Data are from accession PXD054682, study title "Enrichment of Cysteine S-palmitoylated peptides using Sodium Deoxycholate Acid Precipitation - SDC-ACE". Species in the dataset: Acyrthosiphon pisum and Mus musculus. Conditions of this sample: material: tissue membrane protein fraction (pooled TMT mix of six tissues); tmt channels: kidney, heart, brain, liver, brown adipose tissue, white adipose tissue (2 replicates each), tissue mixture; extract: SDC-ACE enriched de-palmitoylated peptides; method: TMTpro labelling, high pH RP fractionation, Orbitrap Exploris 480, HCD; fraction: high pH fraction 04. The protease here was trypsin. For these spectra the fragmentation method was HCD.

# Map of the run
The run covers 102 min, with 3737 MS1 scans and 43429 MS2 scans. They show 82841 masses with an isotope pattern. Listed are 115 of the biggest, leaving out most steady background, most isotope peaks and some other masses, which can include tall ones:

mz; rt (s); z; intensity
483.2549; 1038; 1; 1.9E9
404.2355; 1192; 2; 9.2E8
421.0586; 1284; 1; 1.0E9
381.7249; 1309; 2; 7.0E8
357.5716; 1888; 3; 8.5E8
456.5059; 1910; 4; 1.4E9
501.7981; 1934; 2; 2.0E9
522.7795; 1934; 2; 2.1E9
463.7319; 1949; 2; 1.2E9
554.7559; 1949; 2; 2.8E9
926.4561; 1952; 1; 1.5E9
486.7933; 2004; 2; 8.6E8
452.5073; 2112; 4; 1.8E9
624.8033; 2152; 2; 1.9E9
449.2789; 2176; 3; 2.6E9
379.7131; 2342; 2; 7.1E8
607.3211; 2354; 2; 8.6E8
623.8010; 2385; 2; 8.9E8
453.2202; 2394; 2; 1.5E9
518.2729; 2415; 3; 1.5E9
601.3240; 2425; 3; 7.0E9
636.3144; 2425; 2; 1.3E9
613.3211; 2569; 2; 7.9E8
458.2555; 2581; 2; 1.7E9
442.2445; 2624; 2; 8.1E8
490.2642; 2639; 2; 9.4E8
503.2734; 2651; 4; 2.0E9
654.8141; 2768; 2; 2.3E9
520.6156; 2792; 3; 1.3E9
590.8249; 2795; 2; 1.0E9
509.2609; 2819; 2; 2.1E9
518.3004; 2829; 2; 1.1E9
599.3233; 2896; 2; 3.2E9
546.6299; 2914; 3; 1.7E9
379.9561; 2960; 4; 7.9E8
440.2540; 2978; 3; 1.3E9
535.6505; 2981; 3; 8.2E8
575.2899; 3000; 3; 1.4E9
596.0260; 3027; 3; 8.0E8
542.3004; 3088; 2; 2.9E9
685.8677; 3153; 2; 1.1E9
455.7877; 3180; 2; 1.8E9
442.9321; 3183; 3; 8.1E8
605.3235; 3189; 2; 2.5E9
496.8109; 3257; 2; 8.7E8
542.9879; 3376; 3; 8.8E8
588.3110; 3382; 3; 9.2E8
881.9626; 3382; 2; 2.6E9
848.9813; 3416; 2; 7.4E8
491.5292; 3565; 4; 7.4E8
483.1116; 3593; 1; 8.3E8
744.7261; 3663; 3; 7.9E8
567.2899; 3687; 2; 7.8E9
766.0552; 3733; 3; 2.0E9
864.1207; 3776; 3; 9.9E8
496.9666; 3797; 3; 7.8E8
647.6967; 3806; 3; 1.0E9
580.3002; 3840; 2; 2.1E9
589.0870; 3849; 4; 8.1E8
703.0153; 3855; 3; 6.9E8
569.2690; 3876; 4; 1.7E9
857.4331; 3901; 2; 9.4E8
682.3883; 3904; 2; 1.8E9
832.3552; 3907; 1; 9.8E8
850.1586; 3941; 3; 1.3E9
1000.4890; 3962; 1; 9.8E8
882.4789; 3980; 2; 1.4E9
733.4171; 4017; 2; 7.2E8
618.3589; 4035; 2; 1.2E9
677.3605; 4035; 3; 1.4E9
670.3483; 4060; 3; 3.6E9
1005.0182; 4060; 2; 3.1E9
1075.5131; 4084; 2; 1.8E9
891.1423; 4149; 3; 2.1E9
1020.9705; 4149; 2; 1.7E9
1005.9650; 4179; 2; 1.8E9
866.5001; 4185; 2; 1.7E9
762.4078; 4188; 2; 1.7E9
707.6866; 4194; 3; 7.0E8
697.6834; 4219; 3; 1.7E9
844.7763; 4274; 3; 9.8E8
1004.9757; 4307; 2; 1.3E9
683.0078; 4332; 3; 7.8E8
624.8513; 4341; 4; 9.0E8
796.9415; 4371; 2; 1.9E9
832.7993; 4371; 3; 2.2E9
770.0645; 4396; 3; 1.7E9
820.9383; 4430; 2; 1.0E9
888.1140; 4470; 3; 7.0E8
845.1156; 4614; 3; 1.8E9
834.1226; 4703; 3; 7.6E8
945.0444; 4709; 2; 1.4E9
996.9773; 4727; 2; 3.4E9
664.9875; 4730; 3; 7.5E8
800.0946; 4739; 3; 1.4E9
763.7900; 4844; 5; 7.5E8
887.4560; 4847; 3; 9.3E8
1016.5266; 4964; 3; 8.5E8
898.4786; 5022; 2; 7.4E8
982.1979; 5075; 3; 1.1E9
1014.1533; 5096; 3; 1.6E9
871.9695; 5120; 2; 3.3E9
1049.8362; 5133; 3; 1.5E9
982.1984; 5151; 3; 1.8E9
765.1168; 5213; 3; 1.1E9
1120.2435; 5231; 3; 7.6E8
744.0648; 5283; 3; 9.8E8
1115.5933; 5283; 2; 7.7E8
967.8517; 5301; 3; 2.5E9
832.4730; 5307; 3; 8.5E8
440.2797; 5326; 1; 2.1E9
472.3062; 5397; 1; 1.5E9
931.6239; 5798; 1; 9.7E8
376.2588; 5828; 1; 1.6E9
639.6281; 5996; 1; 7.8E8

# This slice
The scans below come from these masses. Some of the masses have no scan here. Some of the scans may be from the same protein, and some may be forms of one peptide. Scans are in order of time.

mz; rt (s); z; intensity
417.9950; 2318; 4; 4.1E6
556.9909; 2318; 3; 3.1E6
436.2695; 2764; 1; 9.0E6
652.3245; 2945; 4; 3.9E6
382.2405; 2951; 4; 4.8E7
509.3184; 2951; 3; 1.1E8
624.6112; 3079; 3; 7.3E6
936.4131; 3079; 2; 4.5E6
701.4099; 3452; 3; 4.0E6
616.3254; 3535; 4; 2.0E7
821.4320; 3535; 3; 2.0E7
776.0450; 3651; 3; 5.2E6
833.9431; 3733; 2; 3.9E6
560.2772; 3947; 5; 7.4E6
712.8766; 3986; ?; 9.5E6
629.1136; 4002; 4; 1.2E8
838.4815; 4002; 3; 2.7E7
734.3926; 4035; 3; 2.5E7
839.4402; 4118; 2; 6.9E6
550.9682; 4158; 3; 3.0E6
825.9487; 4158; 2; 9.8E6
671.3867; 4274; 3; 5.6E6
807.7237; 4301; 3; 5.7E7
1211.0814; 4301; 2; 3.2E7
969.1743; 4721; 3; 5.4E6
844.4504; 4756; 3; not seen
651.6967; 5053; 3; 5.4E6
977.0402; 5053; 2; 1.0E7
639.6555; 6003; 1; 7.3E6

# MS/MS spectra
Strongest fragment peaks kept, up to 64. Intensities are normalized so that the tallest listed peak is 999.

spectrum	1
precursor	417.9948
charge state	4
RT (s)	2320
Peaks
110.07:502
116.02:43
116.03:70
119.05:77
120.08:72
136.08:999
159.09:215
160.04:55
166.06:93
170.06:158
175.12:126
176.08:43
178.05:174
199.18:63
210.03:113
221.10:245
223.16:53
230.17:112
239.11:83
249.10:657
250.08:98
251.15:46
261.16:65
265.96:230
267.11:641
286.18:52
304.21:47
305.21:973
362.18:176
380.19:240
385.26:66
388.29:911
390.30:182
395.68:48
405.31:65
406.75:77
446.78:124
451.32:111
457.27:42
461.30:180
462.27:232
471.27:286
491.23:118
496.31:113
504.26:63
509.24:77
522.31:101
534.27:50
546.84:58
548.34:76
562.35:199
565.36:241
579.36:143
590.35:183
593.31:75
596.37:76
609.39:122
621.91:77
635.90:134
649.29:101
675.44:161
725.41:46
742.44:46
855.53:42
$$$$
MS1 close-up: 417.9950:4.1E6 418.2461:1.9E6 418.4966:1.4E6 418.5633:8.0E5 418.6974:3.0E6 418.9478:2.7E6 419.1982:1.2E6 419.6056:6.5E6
What each peak is: 565.36 [y(2) +K[TMTpro]N], 267.11 [b(2) +EH], 380.19 [b(3) +I], 509.24 [b(4) +E], 471.27 [b(5)^2+ +K[TMTpro]], 116.03 [y(1)-NH3], 548.34 [y(2)-NH3], 249.10 [b(2)-H2O], 362.18 [b(3)-H2O], 491.23 [b(4)-H2O], 462.27 [b(5)-H2O^2+], 239.11 [a(2)], 675.44 [internal IEK[TMTpro]], 725.41 [internal EK[TMTpro]Y], 110.07 [immonium H], 136.08 [immonium Y], 305.21 [whole tag]
Hits:
* EHIEK[TMTpro]YK[TMTpro]N: very strong

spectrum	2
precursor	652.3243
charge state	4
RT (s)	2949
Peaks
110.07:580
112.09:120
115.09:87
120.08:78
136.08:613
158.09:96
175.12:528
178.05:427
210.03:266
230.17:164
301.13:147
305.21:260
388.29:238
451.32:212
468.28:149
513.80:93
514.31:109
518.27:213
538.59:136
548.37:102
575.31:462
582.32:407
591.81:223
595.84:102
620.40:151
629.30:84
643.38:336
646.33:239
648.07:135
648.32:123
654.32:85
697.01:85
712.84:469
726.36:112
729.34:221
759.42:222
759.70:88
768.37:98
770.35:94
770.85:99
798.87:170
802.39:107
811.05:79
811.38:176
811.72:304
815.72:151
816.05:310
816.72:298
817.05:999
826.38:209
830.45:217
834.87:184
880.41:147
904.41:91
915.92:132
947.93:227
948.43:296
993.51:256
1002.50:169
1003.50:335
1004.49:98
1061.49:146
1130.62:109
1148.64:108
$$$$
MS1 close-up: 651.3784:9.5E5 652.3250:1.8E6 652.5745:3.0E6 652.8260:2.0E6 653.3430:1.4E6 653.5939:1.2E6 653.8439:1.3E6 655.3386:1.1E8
What each peak is: 175.12 [y(1) +R], 518.27 [y(4) +SQQ], 646.33 [y(5) +Q], 759.42 [y(6) +L], 830.45 [y(7) +A], 993.51 [y(8) +Y], 575.31 [y(9)^2+ +R], 712.84 [y(11)^2+ +C[Carbamidomethyl]D], 770.35 [y(12)^2+ +D], 834.87 [y(13)^2+ +E], 468.28 [b(1) +[TMTpro]-Y], 582.32 [b(2) +N], 591.81 [b(7)^2+], 729.34 [b(9)^2+ +C[Carbamidomethyl]D], 538.59 [b(10)^3+ +R], 654.32 [b(13)^3+ +YAL], 697.01 [b(14)^3+ +Q], 811.38 [b(17)^3+ +SQQ], 158.09 [y(1)-NH3], 629.30 [y(5)-NH3], 904.41 [y(14)-NH3^2+], 947.93 [y(15)-NH3^2+], 1061.49 [y(17)-NH3^2+], 798.87 [b(10)-NH3^2+], 880.41 [b(11)-NH3^2+], 915.92 [b(12)-NH3^2+], 648.07 [prec-NH3^4+], 112.09 [immonium R-NH3], 136.08 [immonium Y], 305.21 [whole tag], 648.32 [prec-NH3^4+ iso1], 770.85 [y(12)^2+ iso1], 811.72 [b(17)^3+ iso1], 948.43 [y(15)-NH3^2+ iso1]
Hits:
* [TMTpro]-YNISREDC[Carbamidomethyl]DRYALQSQQR: very strong

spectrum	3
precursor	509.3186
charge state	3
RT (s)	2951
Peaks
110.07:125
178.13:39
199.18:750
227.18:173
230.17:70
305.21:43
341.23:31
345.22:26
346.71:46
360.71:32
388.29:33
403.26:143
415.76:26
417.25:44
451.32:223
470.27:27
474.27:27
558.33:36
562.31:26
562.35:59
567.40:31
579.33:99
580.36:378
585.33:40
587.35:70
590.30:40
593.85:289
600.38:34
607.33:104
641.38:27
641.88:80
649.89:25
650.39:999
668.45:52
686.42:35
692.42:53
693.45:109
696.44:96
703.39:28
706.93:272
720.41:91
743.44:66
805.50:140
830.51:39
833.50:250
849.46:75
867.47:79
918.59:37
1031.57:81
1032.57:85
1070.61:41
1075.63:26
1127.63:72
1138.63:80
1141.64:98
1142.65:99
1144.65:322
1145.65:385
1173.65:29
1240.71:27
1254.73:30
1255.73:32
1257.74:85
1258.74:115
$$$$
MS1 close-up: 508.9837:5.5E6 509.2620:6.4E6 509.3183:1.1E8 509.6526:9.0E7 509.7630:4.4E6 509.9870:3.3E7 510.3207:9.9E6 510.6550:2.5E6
What each peak is: 451.32 [y(1) +K[TMTpro]], 580.36 [y(2) +E], 693.45 [y(3) +I], 830.51 [y(4) +H], 415.76 [y(4)^2+], 558.33 [y(6)^2+ +RE], 593.85 [y(7)^2+ +A], 650.39 [y(8)^2+ +I], 706.93 [y(9)^2+ +I], 227.18 [b(2) +LI], 567.40 [b(5) +IAR], 696.44 [b(6) +E], 833.50 [b(7) +H], 417.25 [b(7)^2+], 1075.63 [b(9) +IE], 562.35 [y(2)-H2O], 585.33 [y(7)-NH3^2+], 641.38 [y(8)-H2O^2+], 641.88 [y(8)-NH3^2+], 199.18 [a(2)], 668.45 [a(6)], 805.50 [a(7)], 341.23 [internal IAR], 470.27 [internal IARE], 110.07 [immonium H], 305.21 [whole tag]
Hits:
* LIIAREHIEK[TMTpro]: very strong

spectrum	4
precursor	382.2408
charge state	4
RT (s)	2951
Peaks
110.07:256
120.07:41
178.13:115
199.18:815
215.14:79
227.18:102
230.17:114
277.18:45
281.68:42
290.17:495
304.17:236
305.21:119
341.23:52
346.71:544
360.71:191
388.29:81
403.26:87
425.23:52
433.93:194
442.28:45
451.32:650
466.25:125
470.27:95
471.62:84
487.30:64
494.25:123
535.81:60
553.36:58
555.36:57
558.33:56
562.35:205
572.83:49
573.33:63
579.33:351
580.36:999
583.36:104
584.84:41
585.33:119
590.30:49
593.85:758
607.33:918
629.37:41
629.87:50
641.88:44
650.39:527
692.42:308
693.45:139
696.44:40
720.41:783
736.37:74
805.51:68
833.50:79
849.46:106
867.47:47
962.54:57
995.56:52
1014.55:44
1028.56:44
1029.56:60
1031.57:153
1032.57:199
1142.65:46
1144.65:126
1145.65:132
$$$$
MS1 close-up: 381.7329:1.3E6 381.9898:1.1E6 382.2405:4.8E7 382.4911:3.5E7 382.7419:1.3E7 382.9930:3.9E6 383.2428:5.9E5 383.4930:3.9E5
The same neutral mass as scan 3, at another charge and at about the same time. The peaks in common include scan 3's b(6), b(7), y(1), y(2), y(3), y(6)^2+, y(7)^2+ and y(8)^2+.
What each peak is: 451.32 [y(1) +K[TMTpro]], 580.36 [y(2) +E], 693.45 [y(3) +I], 558.33 [y(6)^2+ +REH], 593.85 [y(7)^2+ +A], 650.39 [y(8)^2+ +I], 433.93 [y(8)^3+], 471.62 [y(9)^3+ +I], 227.18 [b(2) +LI], 696.44 [b(6)], 833.50 [b(7) +H], 562.35 [y(2)-H2O], 281.68 [y(2)-H2O^2+], 584.84 [y(7)-H2O^2+], 585.33 [y(7)-NH3^2+], 641.88 [y(8)-NH3^2+], 199.18 [a(2)], 805.51 [a(7)], 341.23 [internal IAR], 470.27 [internal IARE], 494.25 [internal AREH], 110.07 [immonium H], 305.21 [whole tag]
Hits:
* LIIAREHIEK[TMTpro]: very strong

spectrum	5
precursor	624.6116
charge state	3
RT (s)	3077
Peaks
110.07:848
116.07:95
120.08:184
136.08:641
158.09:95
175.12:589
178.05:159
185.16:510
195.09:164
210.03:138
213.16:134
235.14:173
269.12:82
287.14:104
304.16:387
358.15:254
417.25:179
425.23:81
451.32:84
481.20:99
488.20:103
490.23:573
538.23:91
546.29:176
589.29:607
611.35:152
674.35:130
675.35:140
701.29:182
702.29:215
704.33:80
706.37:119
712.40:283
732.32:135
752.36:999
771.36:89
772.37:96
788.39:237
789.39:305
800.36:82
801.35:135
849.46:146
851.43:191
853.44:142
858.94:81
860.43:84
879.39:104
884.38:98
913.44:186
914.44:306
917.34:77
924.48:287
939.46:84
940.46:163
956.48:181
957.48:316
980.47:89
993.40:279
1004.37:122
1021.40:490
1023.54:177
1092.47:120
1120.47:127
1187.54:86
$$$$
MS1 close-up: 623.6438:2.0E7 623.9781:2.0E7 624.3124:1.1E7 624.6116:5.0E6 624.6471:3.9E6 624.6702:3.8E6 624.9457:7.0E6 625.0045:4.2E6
What each peak is: 175.12 [y(1) +R], 304.16 [y(2) +E], 490.23 [y(4) +GE], 589.29 [y(5) +V], 752.36 [y(6) +Y], 851.43 [y(7) +V], 980.47 [y(8) +E], 879.39 [y(14)^2+], 488.20 [b(4)], 732.32 [b(6) +PF], 1021.40 [b(8) +C[Carbamidomethyl]E], 1120.47 [b(9) +V], 158.09 [y(1)-NH3], 287.14 [y(2)-NH3], 358.15 [b(6)-NH3^2+], 1004.37 [b(8)-NH3], 704.33 [a(6)], 993.40 [a(8)], 1092.47 [a(9)], 120.08 [immonium F], 136.08 [immonium Y]
Hits:
* NGC[Carbamidomethyl]RPFC[Carbamidomethyl]EVYVGEER: very strong

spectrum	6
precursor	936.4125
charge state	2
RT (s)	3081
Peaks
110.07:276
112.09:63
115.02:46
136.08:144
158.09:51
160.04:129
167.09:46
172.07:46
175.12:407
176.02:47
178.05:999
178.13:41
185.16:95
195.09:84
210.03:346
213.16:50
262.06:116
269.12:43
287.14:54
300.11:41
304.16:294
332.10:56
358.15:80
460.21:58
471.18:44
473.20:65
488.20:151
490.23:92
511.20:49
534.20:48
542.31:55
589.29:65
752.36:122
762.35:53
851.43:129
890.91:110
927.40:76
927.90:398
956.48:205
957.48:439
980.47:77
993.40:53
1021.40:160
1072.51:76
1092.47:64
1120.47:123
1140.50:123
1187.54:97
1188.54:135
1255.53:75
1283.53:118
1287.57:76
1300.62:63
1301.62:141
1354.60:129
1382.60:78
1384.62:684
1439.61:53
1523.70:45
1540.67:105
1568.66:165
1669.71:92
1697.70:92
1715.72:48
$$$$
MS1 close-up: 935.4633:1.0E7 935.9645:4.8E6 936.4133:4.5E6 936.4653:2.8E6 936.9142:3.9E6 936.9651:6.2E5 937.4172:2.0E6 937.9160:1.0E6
The same neutral mass as scan 5, at another charge and at about the same time. Recurring here: scan 5's b(9), y(1), y(2), y(4), y(5), y(6), y(7) and y(8).
What each peak is: 175.12 [y(1) +R], 304.16 [y(2) +E], 490.23 [y(4) +GE], 589.29 [y(5) +V], 752.36 [y(6) +Y], 851.43 [y(7) +V], 980.47 [y(8) +E], 1140.50 [y(9) +C[Carbamidomethyl]], 1287.57 [y(10) +F], 1384.62 [y(11) +P], 172.07 [b(2) +NG], 332.10 [b(3) +C[Carbamidomethyl]], 488.20 [b(4) +R], 1021.40 [b(8)], 511.20 [b(8)^2+], 1120.47 [b(9) +V], 1283.53 [b(10) +Y], 1382.60 [b(11) +V], 1439.61 [b(12) +G], 1568.66 [b(13) +E], 1697.70 [b(14) +E], 158.09 [y(1)-NH3], 287.14 [y(2)-NH3], 473.20 [y(4)-NH3], 1523.70 [y(12)-NH3], 762.35 [y(12)-NH3^2+], 471.18 [b(4)-NH3], 460.21 [a(4)], 993.40 [a(8)], 1092.47 [a(9)], 1255.53 [a(10)], 1354.60 [a(11)], 1540.67 [a(13)], 1669.71 [a(14)], 927.40 [prec-H2O^2+], 927.90 [prec-NH3^2+], 534.20 [internal PFC[Carbamidomethyl]E], 112.09 [immonium R-NH3], 136.08 [immonium Y]
Hits:
* NGC[Carbamidomethyl]RPFC[Carbamidomethyl]EVYVGEER: very strong

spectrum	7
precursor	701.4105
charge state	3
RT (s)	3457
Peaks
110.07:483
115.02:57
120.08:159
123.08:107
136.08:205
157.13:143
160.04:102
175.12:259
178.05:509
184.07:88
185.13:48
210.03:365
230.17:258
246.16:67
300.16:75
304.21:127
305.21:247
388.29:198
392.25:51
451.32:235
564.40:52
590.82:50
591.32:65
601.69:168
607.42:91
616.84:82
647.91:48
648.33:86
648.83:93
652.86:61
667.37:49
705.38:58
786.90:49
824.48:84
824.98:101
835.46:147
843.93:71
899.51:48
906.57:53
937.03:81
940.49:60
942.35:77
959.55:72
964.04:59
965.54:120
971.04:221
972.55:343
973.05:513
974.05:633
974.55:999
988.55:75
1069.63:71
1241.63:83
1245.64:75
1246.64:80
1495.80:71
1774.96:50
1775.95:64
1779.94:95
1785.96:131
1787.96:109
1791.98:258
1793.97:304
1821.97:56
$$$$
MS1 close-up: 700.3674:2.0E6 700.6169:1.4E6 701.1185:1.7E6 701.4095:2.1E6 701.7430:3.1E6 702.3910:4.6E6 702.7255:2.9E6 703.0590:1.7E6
What each peak is: 451.32 [y(1) +K[TMTpro]], 607.42 [y(2) +R], 304.21 [y(2)^2+], 906.57 [y(5) +ALD], 1069.63 [y(6) +Y], 601.69 [y(10)^3+], 959.55 [y(11)^2+ +D], 185.13 [b(2) +AL], 300.16 [b(3) +D], 1495.80 [b(11)], 157.13 [a(2)], 136.08 [immonium Y], 305.21 [whole tag]
Hits:
* ALDEATK[TMTpro]YALDRK[TMTpro]: moderate

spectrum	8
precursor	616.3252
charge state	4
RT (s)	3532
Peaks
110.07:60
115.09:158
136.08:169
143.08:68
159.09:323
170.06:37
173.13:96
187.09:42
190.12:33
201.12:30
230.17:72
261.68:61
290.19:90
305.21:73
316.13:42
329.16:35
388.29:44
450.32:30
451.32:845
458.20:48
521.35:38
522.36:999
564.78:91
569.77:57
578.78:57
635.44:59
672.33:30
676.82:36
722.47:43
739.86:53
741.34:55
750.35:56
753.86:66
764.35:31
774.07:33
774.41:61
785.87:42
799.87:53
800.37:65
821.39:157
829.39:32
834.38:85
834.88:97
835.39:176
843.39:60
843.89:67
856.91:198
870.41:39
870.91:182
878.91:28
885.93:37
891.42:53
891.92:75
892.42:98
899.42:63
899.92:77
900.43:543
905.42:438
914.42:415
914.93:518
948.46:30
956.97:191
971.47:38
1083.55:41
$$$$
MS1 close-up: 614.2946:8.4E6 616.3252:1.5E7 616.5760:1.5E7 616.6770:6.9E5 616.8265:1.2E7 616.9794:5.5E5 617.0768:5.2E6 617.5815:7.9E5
What each peak is: 451.32 [y(1) +K[TMTpro]], 522.36 [y(2) +A], 261.68 [y(2)^2+], 635.44 [y(3) +I], 722.47 [y(4) +S], 774.07 [y(17)^3+], 143.08 [b(2) +AA], 329.16 [b(3) +W], 458.20 [b(4) +E], 564.78 [b(10)^2+], 672.33 [b(12)^2+ +NT], 753.86 [b(13)^2+ +Y], 835.39 [b(14)^2+ +Y], 870.91 [b(15)^2+ +A], 914.42 [b(16)^2+ +S], 905.42 [b(16)-H2O^2+], 115.09 [a(2)], 173.13 [internal SI-CO], 201.12 [internal SI], 316.13 [internal WE], 136.08 [immonium Y], 159.09 [immonium W], 305.21 [whole tag], 774.41 [y(17)^3+ iso1], 914.93 [b(16)^2+ iso1]
Hits:
* AAWEVDSGRRNTYYASIAK[TMTpro]: very strong

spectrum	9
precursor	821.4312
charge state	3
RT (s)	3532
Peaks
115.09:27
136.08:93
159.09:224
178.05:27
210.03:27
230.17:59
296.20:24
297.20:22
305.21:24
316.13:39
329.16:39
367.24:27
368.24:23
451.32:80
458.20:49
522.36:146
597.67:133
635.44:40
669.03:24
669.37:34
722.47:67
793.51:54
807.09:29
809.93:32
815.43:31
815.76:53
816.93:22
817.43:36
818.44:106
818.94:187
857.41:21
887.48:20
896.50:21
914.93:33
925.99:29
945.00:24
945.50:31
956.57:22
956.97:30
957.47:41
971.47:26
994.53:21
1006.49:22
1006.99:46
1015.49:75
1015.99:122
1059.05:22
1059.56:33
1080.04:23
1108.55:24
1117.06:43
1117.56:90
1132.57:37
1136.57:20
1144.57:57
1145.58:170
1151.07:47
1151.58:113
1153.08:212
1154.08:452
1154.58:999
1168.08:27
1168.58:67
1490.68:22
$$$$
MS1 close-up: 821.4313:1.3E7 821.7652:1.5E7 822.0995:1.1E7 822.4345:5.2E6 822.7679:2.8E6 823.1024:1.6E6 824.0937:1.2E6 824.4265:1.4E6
Same neutral mass as scan 8, in a different charge state and at about the same time. The peaks in common include scan 8's b(3), b(4), y(1), y(2), y(3) and y(4).
What each peak is: 451.32 [y(1) +K[TMTpro]], 522.36 [y(2) +A], 635.44 [y(3) +I], 722.47 [y(4) +S], 793.51 [y(5) +A], 956.57 [y(6) +Y], 329.16 [b(3) +AAW], 458.20 [b(4) +E], 1006.49 [b(18)^2+], 887.48 [y(13)-NH3^2+], 945.00 [y(14)-NH3^2+], 994.53 [y(15)-NH3^2+], 1059.05 [y(16)-NH3^2+], 115.09 [a(2)], 815.43 [prec-H2O^3+], 815.76 [prec-NH3^3+], 136.08 [immonium Y], 159.09 [immonium W], 305.21 [whole tag], 945.50 [y(14)-NH3^2+ iso1], 1006.99 [b(18)^2+ iso1], 1059.56 [y(16)-NH3^2+ iso1]
Hits:
* AAWEVDSGRRNTYYASIAK[TMTpro]: strong

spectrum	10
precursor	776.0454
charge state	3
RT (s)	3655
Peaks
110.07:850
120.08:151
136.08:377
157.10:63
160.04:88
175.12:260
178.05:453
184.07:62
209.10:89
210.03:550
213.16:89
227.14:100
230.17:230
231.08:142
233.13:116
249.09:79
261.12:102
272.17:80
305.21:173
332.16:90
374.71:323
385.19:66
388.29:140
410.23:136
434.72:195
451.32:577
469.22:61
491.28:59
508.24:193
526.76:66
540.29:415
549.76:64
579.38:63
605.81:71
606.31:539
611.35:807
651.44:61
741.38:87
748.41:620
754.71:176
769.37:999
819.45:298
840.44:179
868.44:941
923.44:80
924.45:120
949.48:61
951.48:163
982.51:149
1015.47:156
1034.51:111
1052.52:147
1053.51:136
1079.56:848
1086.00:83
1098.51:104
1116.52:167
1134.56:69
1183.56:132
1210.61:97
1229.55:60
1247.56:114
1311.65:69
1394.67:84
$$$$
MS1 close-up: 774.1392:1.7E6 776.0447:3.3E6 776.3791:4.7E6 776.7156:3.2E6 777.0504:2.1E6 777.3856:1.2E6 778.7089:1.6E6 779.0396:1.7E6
What each peak is: 451.32 [y(1) +K[TMTpro]], 611.35 [y(2) +C[Carbamidomethyl]], 748.41 [y(3) +H], 374.71 [y(3)^2+], 819.45 [y(4) +A], 410.23 [y(4)^2+], 982.51 [y(5) +Y], 1079.56 [y(6) +P], 540.29 [y(6)^2+], 1210.61 [y(7) +M], 605.81 [y(7)^2+], 1311.65 [y(8) +T], 491.28 [b(2) +[TMTpro]-GE], 606.31 [b(3) +D], 769.37 [b(4) +Y], 868.44 [b(5) +V], 1015.47 [b(6) +M[Oxidation]], 1116.52 [b(7) +T], 1247.56 [b(8) +M], 951.48 [b(6)-CH4SO], 1052.52 [b(7)-CH4SO], 1098.51 [b(7)-H2O], 1183.56 [b(8)-CH4SO], 1229.55 [b(8)-H2O], 741.38 [a(4)], 840.44 [a(5)], 754.71 [prec-CH4SO^3+], 209.10 [internal AH], 231.08 [internal M[Oxidation]T-H2O], 233.13 [internal PY-CO], 249.09 [internal M[Oxidation]T], 261.12 [internal PY], 332.16 [internal PYA], 469.22 [internal PYAH], 110.07 [immonium H], 136.08 [immonium Y], 305.21 [whole tag]
Hits:
* [TMTpro]-GEDYVM[Oxidation]TMPYAHC[Carbamidomethyl]K[TMTpro]: very strong

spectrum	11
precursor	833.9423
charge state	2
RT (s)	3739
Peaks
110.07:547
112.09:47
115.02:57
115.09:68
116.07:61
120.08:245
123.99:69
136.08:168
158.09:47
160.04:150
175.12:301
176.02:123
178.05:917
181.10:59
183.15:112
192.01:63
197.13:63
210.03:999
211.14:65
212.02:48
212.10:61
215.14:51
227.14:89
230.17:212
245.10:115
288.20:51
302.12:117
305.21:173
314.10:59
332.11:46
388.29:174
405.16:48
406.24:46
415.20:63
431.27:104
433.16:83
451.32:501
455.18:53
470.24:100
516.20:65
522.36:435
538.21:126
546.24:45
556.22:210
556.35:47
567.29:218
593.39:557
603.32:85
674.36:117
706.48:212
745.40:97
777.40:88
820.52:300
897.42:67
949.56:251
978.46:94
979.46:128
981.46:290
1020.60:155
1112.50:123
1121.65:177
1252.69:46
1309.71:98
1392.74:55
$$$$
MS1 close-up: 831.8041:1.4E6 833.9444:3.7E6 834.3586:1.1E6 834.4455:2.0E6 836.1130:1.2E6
What each peak is: 451.32 [y(1) +K[TMTpro]], 522.36 [y(2) +A], 593.39 [y(3) +A], 706.48 [y(4) +L], 820.52 [y(5) +N], 949.56 [y(6) +E], 1020.60 [y(7) +A], 1121.65 [y(8) +T], 1252.69 [y(9) +M], 1309.71 [y(10) +G], 777.40 [y(12)^2+ +PM[Oxidation]], 211.14 [b(2) +LP], 415.20 [b(4) +M[Oxidation]G], 546.24 [b(5) +M], 1392.74 [y(11)-CH4SO], 745.40 [y(12)-CH4SO^2+], 897.42 [b(9)-CH4SO], 183.15 [a(2)], 302.12 [internal PM[Oxidation]G], 433.16 [internal PM[Oxidation]GM], 305.21 [whole tag]
Hits:
* LPM[Oxidation]GMTAENLAAK[TMTpro]: strong
* LP[Oxidation]MGMTAENLAAK[TMTpro]: very weak
The site of the modification is ambiguous.

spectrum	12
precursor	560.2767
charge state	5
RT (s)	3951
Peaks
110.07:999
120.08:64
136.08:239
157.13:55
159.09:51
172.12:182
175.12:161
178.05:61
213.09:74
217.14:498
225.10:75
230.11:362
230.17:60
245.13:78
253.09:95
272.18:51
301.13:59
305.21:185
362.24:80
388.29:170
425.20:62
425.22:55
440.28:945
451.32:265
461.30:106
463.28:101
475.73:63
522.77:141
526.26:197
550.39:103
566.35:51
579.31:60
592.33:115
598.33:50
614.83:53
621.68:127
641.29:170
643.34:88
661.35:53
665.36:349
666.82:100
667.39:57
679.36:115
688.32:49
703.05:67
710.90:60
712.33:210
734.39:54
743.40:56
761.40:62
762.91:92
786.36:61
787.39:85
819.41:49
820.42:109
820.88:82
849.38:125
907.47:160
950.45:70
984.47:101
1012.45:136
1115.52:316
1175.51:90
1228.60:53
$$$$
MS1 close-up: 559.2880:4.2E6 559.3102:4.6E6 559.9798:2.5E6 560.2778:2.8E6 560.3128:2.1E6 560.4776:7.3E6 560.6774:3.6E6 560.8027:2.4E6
What each peak is: 175.12 [y(1) +R], 425.22 [y(3) +SY], 526.26 [y(4) +T], 641.29 [y(5) +D], 712.33 [y(6) +A], 849.38 [y(7) +H], 425.20 [y(7)^2+], 1012.45 [y(8) +Y], 1175.51 [y(9) +Y], 820.88 [y(14)^2+], 362.24 [b(1) +[TMTpro]-G], 463.28 [b(2) +T], 592.33 [b(3) +E], 679.36 [b(4) +S], 907.47 [b(6) +LD], 522.77 [b(7)^2+ +H], 579.31 [b(8)^2+ +L], 614.83 [b(9)^2+ +A], 643.34 [b(10)^2+ +G], 743.40 [b(12)^2+ +LS], 661.35 [b(4)-H2O], 734.39 [b(12)-H2O^2+], 110.07 [immonium H], 136.08 [immonium Y], 305.21 [whole tag]
Hits:
* [TMTpro]-GTESLDHLAGLSHYYHADTSYR: very strong

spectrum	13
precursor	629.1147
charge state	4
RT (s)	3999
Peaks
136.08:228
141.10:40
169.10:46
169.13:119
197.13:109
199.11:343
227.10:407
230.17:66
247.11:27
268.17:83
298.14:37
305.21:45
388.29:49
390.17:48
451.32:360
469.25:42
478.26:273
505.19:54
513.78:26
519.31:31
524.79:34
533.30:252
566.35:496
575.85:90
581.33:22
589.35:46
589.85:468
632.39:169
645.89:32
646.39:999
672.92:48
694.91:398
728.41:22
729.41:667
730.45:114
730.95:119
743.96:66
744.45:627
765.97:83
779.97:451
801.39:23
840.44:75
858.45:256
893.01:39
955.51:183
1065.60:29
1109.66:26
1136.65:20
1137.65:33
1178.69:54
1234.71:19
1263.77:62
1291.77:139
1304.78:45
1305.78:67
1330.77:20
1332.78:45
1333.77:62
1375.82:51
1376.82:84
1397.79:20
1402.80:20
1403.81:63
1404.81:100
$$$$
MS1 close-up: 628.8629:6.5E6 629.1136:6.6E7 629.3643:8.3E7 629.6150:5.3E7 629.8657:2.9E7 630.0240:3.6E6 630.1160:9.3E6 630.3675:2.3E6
What each peak is: 451.32 [y(1) +K[TMTpro]], 566.35 [y(2) +D], 729.41 [y(3) +Y], 858.45 [y(4) +E], 955.51 [y(5) +P], 478.26 [y(5)^2+], 513.78 [y(6)^2+ +A], 1065.60 [b(6)], 533.30 [b(6)^2+], 1178.69 [b(7) +I], 589.85 [b(7)^2+], 1291.77 [b(8) +I], 646.39 [b(8)^2+], 694.91 [b(9)^2+ +P], 744.45 [b(10)^2+ +V], 779.97 [b(11)^2+ +A], 893.01 [b(13)^2+ +PE], 840.44 [y(4)-H2O], 469.25 [y(5)-H2O^2+], 524.79 [b(6)-NH3^2+], 581.33 [b(7)-NH3^2+], 1263.77 [a(8)], 141.10 [internal AP-CO], 169.10 [internal AP], 169.13 [internal PV-CO], 197.13 [internal PV], 199.11 [internal PE-CO], 227.10 [internal PE], 268.17 [internal PVA], 298.14 [internal APE], 390.17 [internal PEY], 505.19 [internal PEYD], 136.08 [immonium Y], 305.21 [whole tag]
Hits:
* K[TMTpro]FAREEIIPVAPEYDK[TMTpro]: weak
* [TMTpro]-KFAREEIIPVAPEYDK[TMTpro]: weak
The site of the modification is ambiguous.

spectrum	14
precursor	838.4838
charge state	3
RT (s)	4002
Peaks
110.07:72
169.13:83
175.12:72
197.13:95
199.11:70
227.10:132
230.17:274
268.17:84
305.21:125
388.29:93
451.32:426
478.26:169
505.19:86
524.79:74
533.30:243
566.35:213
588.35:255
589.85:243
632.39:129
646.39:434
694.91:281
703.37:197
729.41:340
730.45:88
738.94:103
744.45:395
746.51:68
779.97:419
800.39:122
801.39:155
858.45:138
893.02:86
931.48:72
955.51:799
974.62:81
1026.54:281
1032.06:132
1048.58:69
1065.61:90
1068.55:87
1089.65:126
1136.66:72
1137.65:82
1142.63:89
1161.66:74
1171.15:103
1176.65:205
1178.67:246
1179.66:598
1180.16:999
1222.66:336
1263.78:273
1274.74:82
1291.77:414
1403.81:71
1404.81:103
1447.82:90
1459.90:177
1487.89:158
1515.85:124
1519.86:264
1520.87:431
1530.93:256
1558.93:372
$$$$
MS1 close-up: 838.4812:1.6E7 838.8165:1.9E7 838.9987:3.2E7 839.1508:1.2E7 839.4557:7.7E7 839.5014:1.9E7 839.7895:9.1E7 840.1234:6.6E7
What each peak is: 451.32 [y(1) +K[TMTpro]], 566.35 [y(2) +D], 729.41 [y(3) +Y], 858.45 [y(4) +E], 955.51 [y(5) +P], 478.26 [y(5)^2+], 1026.54 [y(6) +A], 1222.66 [y(8) +PV], 1065.61 [b(6)], 533.30 [b(6)^2+], 589.85 [b(7)^2+ +I], 1291.77 [b(8) +I], 646.39 [b(8)^2+], 694.91 [b(9)^2+ +P], 1487.89 [b(10) +V], 744.45 [b(10)^2+], 1558.93 [b(11) +A], 779.97 [b(11)^2+], 893.02 [b(13)^2+ +PE], 1032.06 [b(15)^2+ +YD], 1048.58 [b(6)-NH3], 524.79 [b(6)-NH3^2+], 1161.66 [b(7)-NH3], 1274.74 [b(8)-NH3], 1263.78 [a(8)], 1459.90 [a(10)], 1530.93 [a(11)], 169.13 [internal PV-CO], 197.13 [internal PV], 199.11 [internal PE-CO], 227.10 [internal PE], 268.17 [internal PVA], 505.19 [internal PEYD], 305.21 [whole tag]
Hits:
* K[TMTpro]FAREEIIPVAPEYDK[TMTpro]: moderate
* [TMTpro]-KFAREEIIPVAPEYDK[TMTpro]: very weak
The site of the modification is ambiguous.

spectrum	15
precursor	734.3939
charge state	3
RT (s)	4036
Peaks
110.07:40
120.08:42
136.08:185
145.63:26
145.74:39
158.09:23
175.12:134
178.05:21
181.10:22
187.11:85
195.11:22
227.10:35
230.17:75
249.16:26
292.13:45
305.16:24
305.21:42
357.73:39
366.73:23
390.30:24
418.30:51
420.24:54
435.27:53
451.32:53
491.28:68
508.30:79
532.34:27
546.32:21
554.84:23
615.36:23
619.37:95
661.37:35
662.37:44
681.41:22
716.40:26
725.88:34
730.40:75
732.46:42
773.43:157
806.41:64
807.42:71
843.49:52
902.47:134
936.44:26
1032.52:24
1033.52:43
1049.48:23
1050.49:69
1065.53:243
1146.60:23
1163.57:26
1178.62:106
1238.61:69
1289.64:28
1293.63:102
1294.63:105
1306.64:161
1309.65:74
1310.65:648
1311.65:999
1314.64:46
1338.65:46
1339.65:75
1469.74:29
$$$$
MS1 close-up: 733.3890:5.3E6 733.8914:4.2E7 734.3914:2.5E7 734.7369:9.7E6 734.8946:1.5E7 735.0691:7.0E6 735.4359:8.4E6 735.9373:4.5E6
What each peak is: 175.12 [y(1) +R], 615.36 [y(5)], 716.40 [y(6) +T], 773.43 [y(7) +G], 902.47 [y(8) +E], 1065.53 [y(9) +Y], 1178.62 [y(10) +I], 1469.74 [y(12) +YQ], 619.37 [b(3) +DAK[TMTpro]], 732.46 [b(4) +I], 366.73 [b(4)^2+], 158.09 [y(1)-NH3], 1289.64 [y(11)-NH3], 357.73 [b(4)-H2O^2+], 136.08 [immonium Y], 305.21 [whole tag]
Hits:
* DAK[TMTpro]IYQIYEGTAQIQR: strong

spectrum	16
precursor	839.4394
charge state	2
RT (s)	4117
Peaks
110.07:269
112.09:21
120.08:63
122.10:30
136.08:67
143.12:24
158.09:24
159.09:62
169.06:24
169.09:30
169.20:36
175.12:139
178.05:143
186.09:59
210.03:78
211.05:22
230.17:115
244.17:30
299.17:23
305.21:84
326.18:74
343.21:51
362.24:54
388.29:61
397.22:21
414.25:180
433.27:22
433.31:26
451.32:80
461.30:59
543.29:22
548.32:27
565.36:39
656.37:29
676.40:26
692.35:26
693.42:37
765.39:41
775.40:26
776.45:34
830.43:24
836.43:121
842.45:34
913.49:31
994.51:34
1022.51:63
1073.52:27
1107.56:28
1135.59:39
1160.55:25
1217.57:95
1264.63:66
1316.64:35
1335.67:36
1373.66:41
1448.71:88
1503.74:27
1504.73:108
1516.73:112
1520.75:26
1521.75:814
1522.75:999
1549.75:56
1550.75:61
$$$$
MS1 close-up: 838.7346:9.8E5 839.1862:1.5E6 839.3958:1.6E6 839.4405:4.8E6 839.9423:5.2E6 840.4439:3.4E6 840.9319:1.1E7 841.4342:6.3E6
What each peak is: 175.12 [y(1) +R], 343.21 [y(3) +PA], 414.25 [y(4) +A], 543.29 [y(5) +E], 656.37 [y(6) +L], 842.45 [y(7) +W], 913.49 [y(8) +A], 1073.52 [y(9) +C[Carbamidomethyl]], 1160.55 [y(10) +S], 1217.57 [y(11) +G], 1316.64 [y(12) +V], 362.24 [b(1) +[TMTpro]-G], 461.30 [b(2) +V], 765.39 [b(5) +GSC[Carbamidomethyl]], 836.43 [b(6) +A], 1022.51 [b(7) +W], 1135.59 [b(8) +L], 1264.63 [b(9) +E], 1335.67 [b(10) +A], 158.09 [y(1)-NH3], 326.18 [y(3)-NH3], 397.22 [y(4)-NH3], 433.31 [a(2)], 994.51 [a(7)], 830.43 [prec-H2O^2+], 112.09 [immonium R-NH3], 159.09 [immonium W], 305.21 [whole tag]
Hits:
* [TMTpro]-GVGSC[Carbamidomethyl]AWLEAPAR: very strong

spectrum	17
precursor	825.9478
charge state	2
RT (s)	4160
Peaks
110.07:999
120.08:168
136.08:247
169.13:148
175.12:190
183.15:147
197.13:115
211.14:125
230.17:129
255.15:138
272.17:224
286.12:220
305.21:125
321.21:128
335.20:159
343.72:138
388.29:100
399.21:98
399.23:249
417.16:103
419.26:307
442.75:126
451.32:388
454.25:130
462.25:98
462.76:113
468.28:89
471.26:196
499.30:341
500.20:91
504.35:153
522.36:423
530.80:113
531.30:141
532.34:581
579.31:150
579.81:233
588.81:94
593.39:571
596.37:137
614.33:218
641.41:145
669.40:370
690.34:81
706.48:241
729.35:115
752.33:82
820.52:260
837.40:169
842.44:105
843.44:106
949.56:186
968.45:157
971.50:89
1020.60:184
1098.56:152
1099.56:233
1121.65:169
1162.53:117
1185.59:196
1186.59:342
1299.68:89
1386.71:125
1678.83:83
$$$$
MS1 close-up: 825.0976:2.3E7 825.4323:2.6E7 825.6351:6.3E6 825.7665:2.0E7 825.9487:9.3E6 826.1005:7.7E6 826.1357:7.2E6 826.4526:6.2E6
Relative to scan 11, this peptide measures about 15.99 Da lighter. Shared peaks include that scan's y(1), y(2), y(3), y(4), y(5), y(6), y(7) and y(8). Moved by the same mass: that scan's b(4) to 399.21.
What each peak is: 451.32 [y(1) +K[TMTpro]], 522.36 [y(2) +A], 593.39 [y(3) +A], 706.48 [y(4) +L], 820.52 [y(5) +N], 949.56 [y(6) +E], 1020.60 [y(7) +A], 1121.65 [y(8) +T], 211.14 [b(2) +LP], 399.21 [b(4) +MG], 504.35 [y(2)-H2O], 183.15 [a(2)], 286.12 [internal PMG], 417.16 [internal PMGM], 305.21 [whole tag]
Hits:
* LPMGMTAENLAAK[TMTpro]: very strong

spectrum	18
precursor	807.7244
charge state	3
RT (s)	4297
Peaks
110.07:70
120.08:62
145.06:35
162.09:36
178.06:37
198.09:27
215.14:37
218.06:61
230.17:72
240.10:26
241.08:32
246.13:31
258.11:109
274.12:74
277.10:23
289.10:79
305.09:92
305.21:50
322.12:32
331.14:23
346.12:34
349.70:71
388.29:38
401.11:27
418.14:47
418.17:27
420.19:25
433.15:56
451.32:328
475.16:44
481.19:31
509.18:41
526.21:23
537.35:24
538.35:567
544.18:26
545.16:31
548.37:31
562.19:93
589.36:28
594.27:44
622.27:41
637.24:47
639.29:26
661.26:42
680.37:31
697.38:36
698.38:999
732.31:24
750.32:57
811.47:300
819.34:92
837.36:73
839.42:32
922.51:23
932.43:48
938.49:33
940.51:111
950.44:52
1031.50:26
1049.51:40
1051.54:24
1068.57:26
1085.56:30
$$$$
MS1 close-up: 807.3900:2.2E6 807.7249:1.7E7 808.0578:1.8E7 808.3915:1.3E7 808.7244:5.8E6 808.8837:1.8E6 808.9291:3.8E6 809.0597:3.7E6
What each peak is: 451.32 [y(1) +K[TMTpro]], 538.35 [y(2) +S], 698.38 [y(3) +C[Carbamidomethyl]], 349.70 [y(3)^2+], 811.47 [y(4) +I], 940.51 [y(5) +E], 1068.57 [y(6) +Q], 274.12 [b(2) +LC[Carbamidomethyl]], 331.14 [b(3) +G], 418.17 [b(4) +S], 622.27 [b(6) +GF], 750.32 [b(7) +Q], 837.36 [b(8) +S], 950.44 [b(9) +I], 1049.51 [b(10) +V], 680.37 [y(3)-H2O], 1051.54 [y(6)-NH3], 732.31 [b(7)-H2O], 819.34 [b(8)-H2O], 932.43 [b(9)-H2O], 1031.50 [b(10)-H2O], 246.13 [a(2)], 594.27 [a(6)], 145.06 [internal GS], 218.06 [internal C[Carbamidomethyl]G], 240.10 [internal QE-H2O], 258.11 [internal QE], 289.10 [internal C[Carbamidomethyl]Q], 305.09 [internal C[Carbamidomethyl]GS], 346.12 [internal GC[Carbamidomethyl]Q], 418.14 [internal C[Carbamidomethyl]QE], 420.19 [internal SGFQ], 433.15 [internal SGC[Carbamidomethyl]Q], 475.16 [internal GC[Carbamidomethyl]QE], 120.08 [immonium F], 305.21 [whole tag]
Hits:
* LC[Carbamidomethyl]GSGFQSIVSGC[Carbamidomethyl]QEIC[Carbamidomethyl]SK[TMTpro]: very strong

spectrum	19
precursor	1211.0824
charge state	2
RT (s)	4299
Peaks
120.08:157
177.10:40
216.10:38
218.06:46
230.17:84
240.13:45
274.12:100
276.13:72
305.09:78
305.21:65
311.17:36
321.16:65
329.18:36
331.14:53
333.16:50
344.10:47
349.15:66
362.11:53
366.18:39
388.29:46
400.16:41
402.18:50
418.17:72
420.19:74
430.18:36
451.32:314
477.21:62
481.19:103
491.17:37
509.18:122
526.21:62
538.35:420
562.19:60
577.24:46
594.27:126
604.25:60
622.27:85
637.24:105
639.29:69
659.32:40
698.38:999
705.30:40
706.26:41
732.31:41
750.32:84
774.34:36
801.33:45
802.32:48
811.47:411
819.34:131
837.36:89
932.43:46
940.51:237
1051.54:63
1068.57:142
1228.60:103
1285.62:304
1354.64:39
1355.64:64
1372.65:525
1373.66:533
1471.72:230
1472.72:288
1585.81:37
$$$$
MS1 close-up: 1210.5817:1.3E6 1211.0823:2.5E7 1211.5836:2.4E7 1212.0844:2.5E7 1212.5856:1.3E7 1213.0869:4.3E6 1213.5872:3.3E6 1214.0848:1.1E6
Same neutral mass as scan 18, in a different charge state and at about the same time. The peaks in common include that scan's b(7), b(8), y(1), y(2), y(3), y(4), y(5) and y(6).
What each peak is: 451.32 [y(1) +K[TMTpro]], 538.35 [y(2) +S], 698.38 [y(3) +C[Carbamidomethyl]], 811.47 [y(4) +I], 940.51 [y(5) +E], 1068.57 [y(6) +Q], 1228.60 [y(7) +C[Carbamidomethyl]], 1285.62 [y(8) +G], 1372.65 [y(9) +S], 1471.72 [y(10) +V], 274.12 [b(2) +LC[Carbamidomethyl]], 331.14 [b(3) +G], 418.17 [b(4) +S], 622.27 [b(6) +GF], 750.32 [b(7) +Q], 837.36 [b(8) +S], 1051.54 [y(6)-NH3], 1354.64 [y(9)-H2O], 400.16 [b(4)-H2O], 604.25 [b(6)-H2O], 732.31 [b(7)-H2O], 819.34 [b(8)-H2O], 932.43 [b(9)-H2O], 594.27 [a(6)], 216.10 [internal QS], 218.06 [internal C[Carbamidomethyl]G], 276.13 [internal FQ], 305.09 [internal C[Carbamidomethyl]GS], 311.17 [internal QSI-H2O], 329.18 [internal QSI], 333.16 [internal GFQ], 349.15 [internal GSGF], 362.11 [internal C[Carbamidomethyl]GSG], 420.19 [internal SGFQ], 120.08 [immonium F], 305.21 [whole tag], 1355.64 [y(9)-H2O iso1], 1373.66 [y(9) iso1], 1472.72 [y(10) iso1]
Hits:
* LC[Carbamidomethyl]GSGFQSIVSGC[Carbamidomethyl]QEIC[Carbamidomethyl]SK[TMTpro]: very strong

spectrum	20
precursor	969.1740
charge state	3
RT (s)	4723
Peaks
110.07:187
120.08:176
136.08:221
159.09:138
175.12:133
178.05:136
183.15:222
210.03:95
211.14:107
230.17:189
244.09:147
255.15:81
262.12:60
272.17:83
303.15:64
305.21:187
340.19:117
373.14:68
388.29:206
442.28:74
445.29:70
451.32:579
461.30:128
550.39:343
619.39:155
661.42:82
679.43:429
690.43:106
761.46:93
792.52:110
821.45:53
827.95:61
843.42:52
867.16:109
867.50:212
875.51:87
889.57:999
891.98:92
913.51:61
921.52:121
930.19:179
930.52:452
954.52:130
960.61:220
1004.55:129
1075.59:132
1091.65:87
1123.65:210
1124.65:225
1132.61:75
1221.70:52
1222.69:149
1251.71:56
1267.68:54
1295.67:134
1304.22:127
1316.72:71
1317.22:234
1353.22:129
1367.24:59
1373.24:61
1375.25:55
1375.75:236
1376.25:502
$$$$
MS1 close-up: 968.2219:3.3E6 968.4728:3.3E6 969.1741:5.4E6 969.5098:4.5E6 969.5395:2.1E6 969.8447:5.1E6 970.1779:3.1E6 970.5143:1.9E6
What each peak is: 451.32 [y(1) +K[TMTpro]], 550.39 [y(2) +V], 679.43 [y(3) +E], 792.52 [y(4) +I], 889.57 [y(5) +P], 445.29 [y(5)^2+], 960.61 [y(6) +A], 1091.65 [y(7) +M], 619.39 [b(2) +WK[TMTpro]], 690.43 [b(3) +A], 761.46 [b(4) +A], 875.51 [b(5) +N], 1004.55 [b(6) +E], 1075.59 [b(7) +A], 1132.61 [b(8) +G], 1295.67 [b(9) +Y], 843.42 [b(12)^2+ +FNE], 661.42 [y(3)-H2O], 1267.68 [a(9)], 183.15 [internal PI-CO], 211.14 [internal PI], 244.09 [internal NE], 262.12 [internal FN], 340.19 [internal PIE], 373.14 [internal NEE], 120.08 [immonium F], 136.08 [immonium Y], 159.09 [immonium W], 305.21 [whole tag]
Hits:
* WK[TMTpro]AANEAGYFNEEMAPIEVK[TMTpro]: very strong

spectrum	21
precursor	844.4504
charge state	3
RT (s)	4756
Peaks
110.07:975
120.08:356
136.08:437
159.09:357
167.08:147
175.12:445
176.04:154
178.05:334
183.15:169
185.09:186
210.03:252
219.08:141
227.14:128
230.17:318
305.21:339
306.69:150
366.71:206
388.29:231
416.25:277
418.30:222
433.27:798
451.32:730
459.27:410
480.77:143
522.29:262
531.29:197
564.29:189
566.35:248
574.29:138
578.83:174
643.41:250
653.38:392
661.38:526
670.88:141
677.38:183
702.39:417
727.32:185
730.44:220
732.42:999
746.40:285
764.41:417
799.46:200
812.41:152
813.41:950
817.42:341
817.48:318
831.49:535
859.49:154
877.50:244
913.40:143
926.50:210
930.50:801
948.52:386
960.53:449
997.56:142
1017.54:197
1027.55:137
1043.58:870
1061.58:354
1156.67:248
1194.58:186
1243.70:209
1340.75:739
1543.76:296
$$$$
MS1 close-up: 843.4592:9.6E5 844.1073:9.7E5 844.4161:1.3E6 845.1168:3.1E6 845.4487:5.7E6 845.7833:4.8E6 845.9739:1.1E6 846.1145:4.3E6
What each peak is: 451.32 [y(1) +K[TMTpro]], 566.35 [y(2) +D], 653.38 [y(3) +S], 813.41 [y(4) +C[Carbamidomethyl]], 926.50 [y(5) +I], 661.38 [b(3) +[TMTpro]-NLE], 732.42 [b(4) +A], 831.49 [b(5) +V], 960.53 [b(6) +E], 1061.58 [b(7) +T], 305.21 [whole tag]
Hits:
* [TMTpro]-NLEAVETLGSTSVIC[Carbamidomethyl]SDK[TMTpro]: strong

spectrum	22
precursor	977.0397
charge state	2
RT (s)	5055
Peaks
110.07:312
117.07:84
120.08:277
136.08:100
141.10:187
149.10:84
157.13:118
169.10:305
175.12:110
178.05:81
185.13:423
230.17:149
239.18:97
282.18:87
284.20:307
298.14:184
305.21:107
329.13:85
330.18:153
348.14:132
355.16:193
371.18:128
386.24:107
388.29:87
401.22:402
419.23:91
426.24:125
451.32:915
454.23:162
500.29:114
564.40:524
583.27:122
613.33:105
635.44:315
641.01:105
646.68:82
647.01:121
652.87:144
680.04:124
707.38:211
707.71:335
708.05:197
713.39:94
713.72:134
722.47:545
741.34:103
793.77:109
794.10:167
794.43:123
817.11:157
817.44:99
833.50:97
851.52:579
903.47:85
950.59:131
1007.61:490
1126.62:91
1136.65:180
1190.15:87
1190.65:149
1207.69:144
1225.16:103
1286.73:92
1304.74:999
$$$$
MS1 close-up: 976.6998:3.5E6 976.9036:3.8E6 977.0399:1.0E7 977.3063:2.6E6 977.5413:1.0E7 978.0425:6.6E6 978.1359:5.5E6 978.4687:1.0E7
What each peak is: 451.32 [y(1) +K[TMTpro]], 564.40 [y(2) +I], 635.44 [y(3) +A], 722.47 [y(4) +S], 851.52 [y(5) +E], 950.59 [y(6) +V], 1007.61 [y(7) +G], 1136.65 [y(8) +E], 1207.69 [y(9) +A], 1304.74 [y(10) +P], 652.87 [y(10)^2+], 185.13 [b(2) +IA], 284.20 [b(3) +V], 833.50 [y(5)-H2O], 1286.73 [y(10)-H2O], 157.13 [a(2)], 141.10 [internal PA-CO], 169.10 [internal PA], 298.14 [internal PAE], 355.16 [internal PAEG], 454.23 [internal PAEGV], 583.27 [internal PAEGVE], 120.08 [immonium F], 305.21 [whole tag]
Hits:
* IAVMSFPAEGVESAIK[TMTpro]: very strong

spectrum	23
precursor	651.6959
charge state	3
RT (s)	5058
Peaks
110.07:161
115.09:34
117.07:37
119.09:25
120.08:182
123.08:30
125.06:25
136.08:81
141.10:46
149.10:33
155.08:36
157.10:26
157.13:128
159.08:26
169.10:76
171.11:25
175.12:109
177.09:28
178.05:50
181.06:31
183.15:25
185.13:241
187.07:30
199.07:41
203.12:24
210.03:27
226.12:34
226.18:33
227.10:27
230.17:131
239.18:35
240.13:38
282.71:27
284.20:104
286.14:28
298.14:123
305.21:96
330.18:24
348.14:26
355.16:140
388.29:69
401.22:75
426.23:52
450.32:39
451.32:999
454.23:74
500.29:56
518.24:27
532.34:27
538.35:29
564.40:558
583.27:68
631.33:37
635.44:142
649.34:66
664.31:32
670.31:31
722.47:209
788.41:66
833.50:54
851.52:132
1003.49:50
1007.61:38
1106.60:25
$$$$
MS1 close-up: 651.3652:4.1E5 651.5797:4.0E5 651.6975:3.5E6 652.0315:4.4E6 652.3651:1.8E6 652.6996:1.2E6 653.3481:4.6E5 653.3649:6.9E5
The same neutral mass as scan 22, at another charge and at about the same time. Recurring here: that scan's b(2), b(3), y(1), y(2), y(3), y(4), y(5) and y(7).
What each peak is: 451.32 [y(1) +K[TMTpro]], 564.40 [y(2) +I], 282.71 [y(2)^2+], 635.44 [y(3) +A], 722.47 [y(4) +S], 851.52 [y(5) +E], 1007.61 [y(7) +GV], 185.13 [b(2) +IA], 284.20 [b(3) +V], 649.34 [b(6) +MSF], 1003.49 [b(10)], 833.50 [y(5)-H2O], 631.33 [b(6)-H2O], 157.13 [a(2)], 141.10 [internal PA-CO], 157.10 [internal GV], 159.08 [internal SA], 169.10 [internal PA], 171.11 [internal AV], 187.07 [internal EG], 286.14 [internal EGV], 298.14 [internal PAE], 355.16 [internal PAEG], 454.23 [internal PAEGV], 583.27 [internal PAEGVE], 120.08 [immonium F], 305.21 [whole tag]
Hits:
* IAVMSFPAEGVESAIK[TMTpro]: very strong

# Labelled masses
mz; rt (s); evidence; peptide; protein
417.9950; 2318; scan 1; EHIEK[TMTpro]YK[TMTpro]N; Acadm
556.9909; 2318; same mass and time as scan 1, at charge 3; EHIEK[TMTpro]YK[TMTpro]N; Acadm
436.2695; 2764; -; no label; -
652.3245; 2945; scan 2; [TMTpro]-YNISREDC[Carbamidomethyl]DRYALQSQQR; Acaa2
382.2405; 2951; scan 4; LIIAREHIEK[TMTpro]; Acadm
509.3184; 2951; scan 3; LIIAREHIEK[TMTpro]; Acadm
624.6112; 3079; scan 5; NGC[Carbamidomethyl]RPFC[Carbamidomethyl]EVYVGEER; Gak
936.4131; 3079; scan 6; NGC[Carbamidomethyl]RPFC[Carbamidomethyl]EVYVGEER; Gak
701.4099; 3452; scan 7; ALDEATK[TMTpro]YALDRK[TMTpro] (uncertain); Acadm, if the peptide is right
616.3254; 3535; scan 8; AAWEVDSGRRNTYYASIAK[TMTpro]; Acadm
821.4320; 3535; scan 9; AAWEVDSGRRNTYYASIAK[TMTpro]; Acadm
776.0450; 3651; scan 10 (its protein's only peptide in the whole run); [TMTpro]-GEDYVM[Oxidation]TMPYAHC[Carbamidomethyl]K[TMTpro]; Osbpl8 (rests on one peptide)
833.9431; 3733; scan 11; LPM[Oxidation]GMTAENLAAK[TMTpro] (site uncertain); Acaa2
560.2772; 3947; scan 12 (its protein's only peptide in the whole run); [TMTpro]-GTESLDHLAGLSHYYHADTSYR; Pclo (rests on one peptide)
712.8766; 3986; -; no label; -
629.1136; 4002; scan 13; K[TMTpro]FAREEIIPVAPEYDK[TMTpro] (site uncertain); Acadm
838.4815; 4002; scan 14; K[TMTpro]FAREEIIPVAPEYDK[TMTpro] (site uncertain); Acadm
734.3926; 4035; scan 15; DAK[TMTpro]IYQIYEGTAQIQR; Acadm
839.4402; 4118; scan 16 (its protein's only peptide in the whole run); [TMTpro]-GVGSC[Carbamidomethyl]AWLEAPAR; Ydjc (rests on one peptide)
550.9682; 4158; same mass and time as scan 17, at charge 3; LPMGMTAENLAAK[TMTpro]; Acaa2
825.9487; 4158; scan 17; LPMGMTAENLAAK[TMTpro]; Acaa2
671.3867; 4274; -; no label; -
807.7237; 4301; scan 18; LC[Carbamidomethyl]GSGFQSIVSGC[Carbamidomethyl]QEIC[Carbamidomethyl]SK[TMTpro]; Acaa2
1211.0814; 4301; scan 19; LC[Carbamidomethyl]GSGFQSIVSGC[Carbamidomethyl]QEIC[Carbamidomethyl]SK[TMTpro]; Acaa2
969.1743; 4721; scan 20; WK[TMTpro]AANEAGYFNEEMAPIEVK[TMTpro]; Acaa2
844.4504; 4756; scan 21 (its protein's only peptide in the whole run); [TMTpro]-NLEAVETLGSTSVIC[Carbamidomethyl]SDK[TMTpro]; Atp4a (rests on one peptide)
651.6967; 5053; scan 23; IAVMSFPAEGVESAIK[TMTpro]; Gak
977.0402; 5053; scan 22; IAVMSFPAEGVESAIK[TMTpro]; Gak
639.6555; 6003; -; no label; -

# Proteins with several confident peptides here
- Scans 1, 3, 4, 8, 9, 13, 14 and 15: 5 peptides of Medium-chain specific acyl-CoA dehydrogenase, mitochondrial (Acadm, P45952). These scans cover residues 54-69, 340-358 and 393-421 of its 421 residues. Scan 7 may belong here too.
- Scans 2, 11, 17, 18, 19 and 20: 4 peptides of 3-ketoacyl-CoA thiolase, mitochondrial (Acaa2, Q8BWT1). These scans cover residues 91-109 and 159-209 of its 397 residues.
- Scans 5, 6, 22 and 23: 2 peptides of Cyclin-G-associated kinase (Gak, Q99KY4). These scans cover residues 415-430 and 591-605 of its 1305 residues.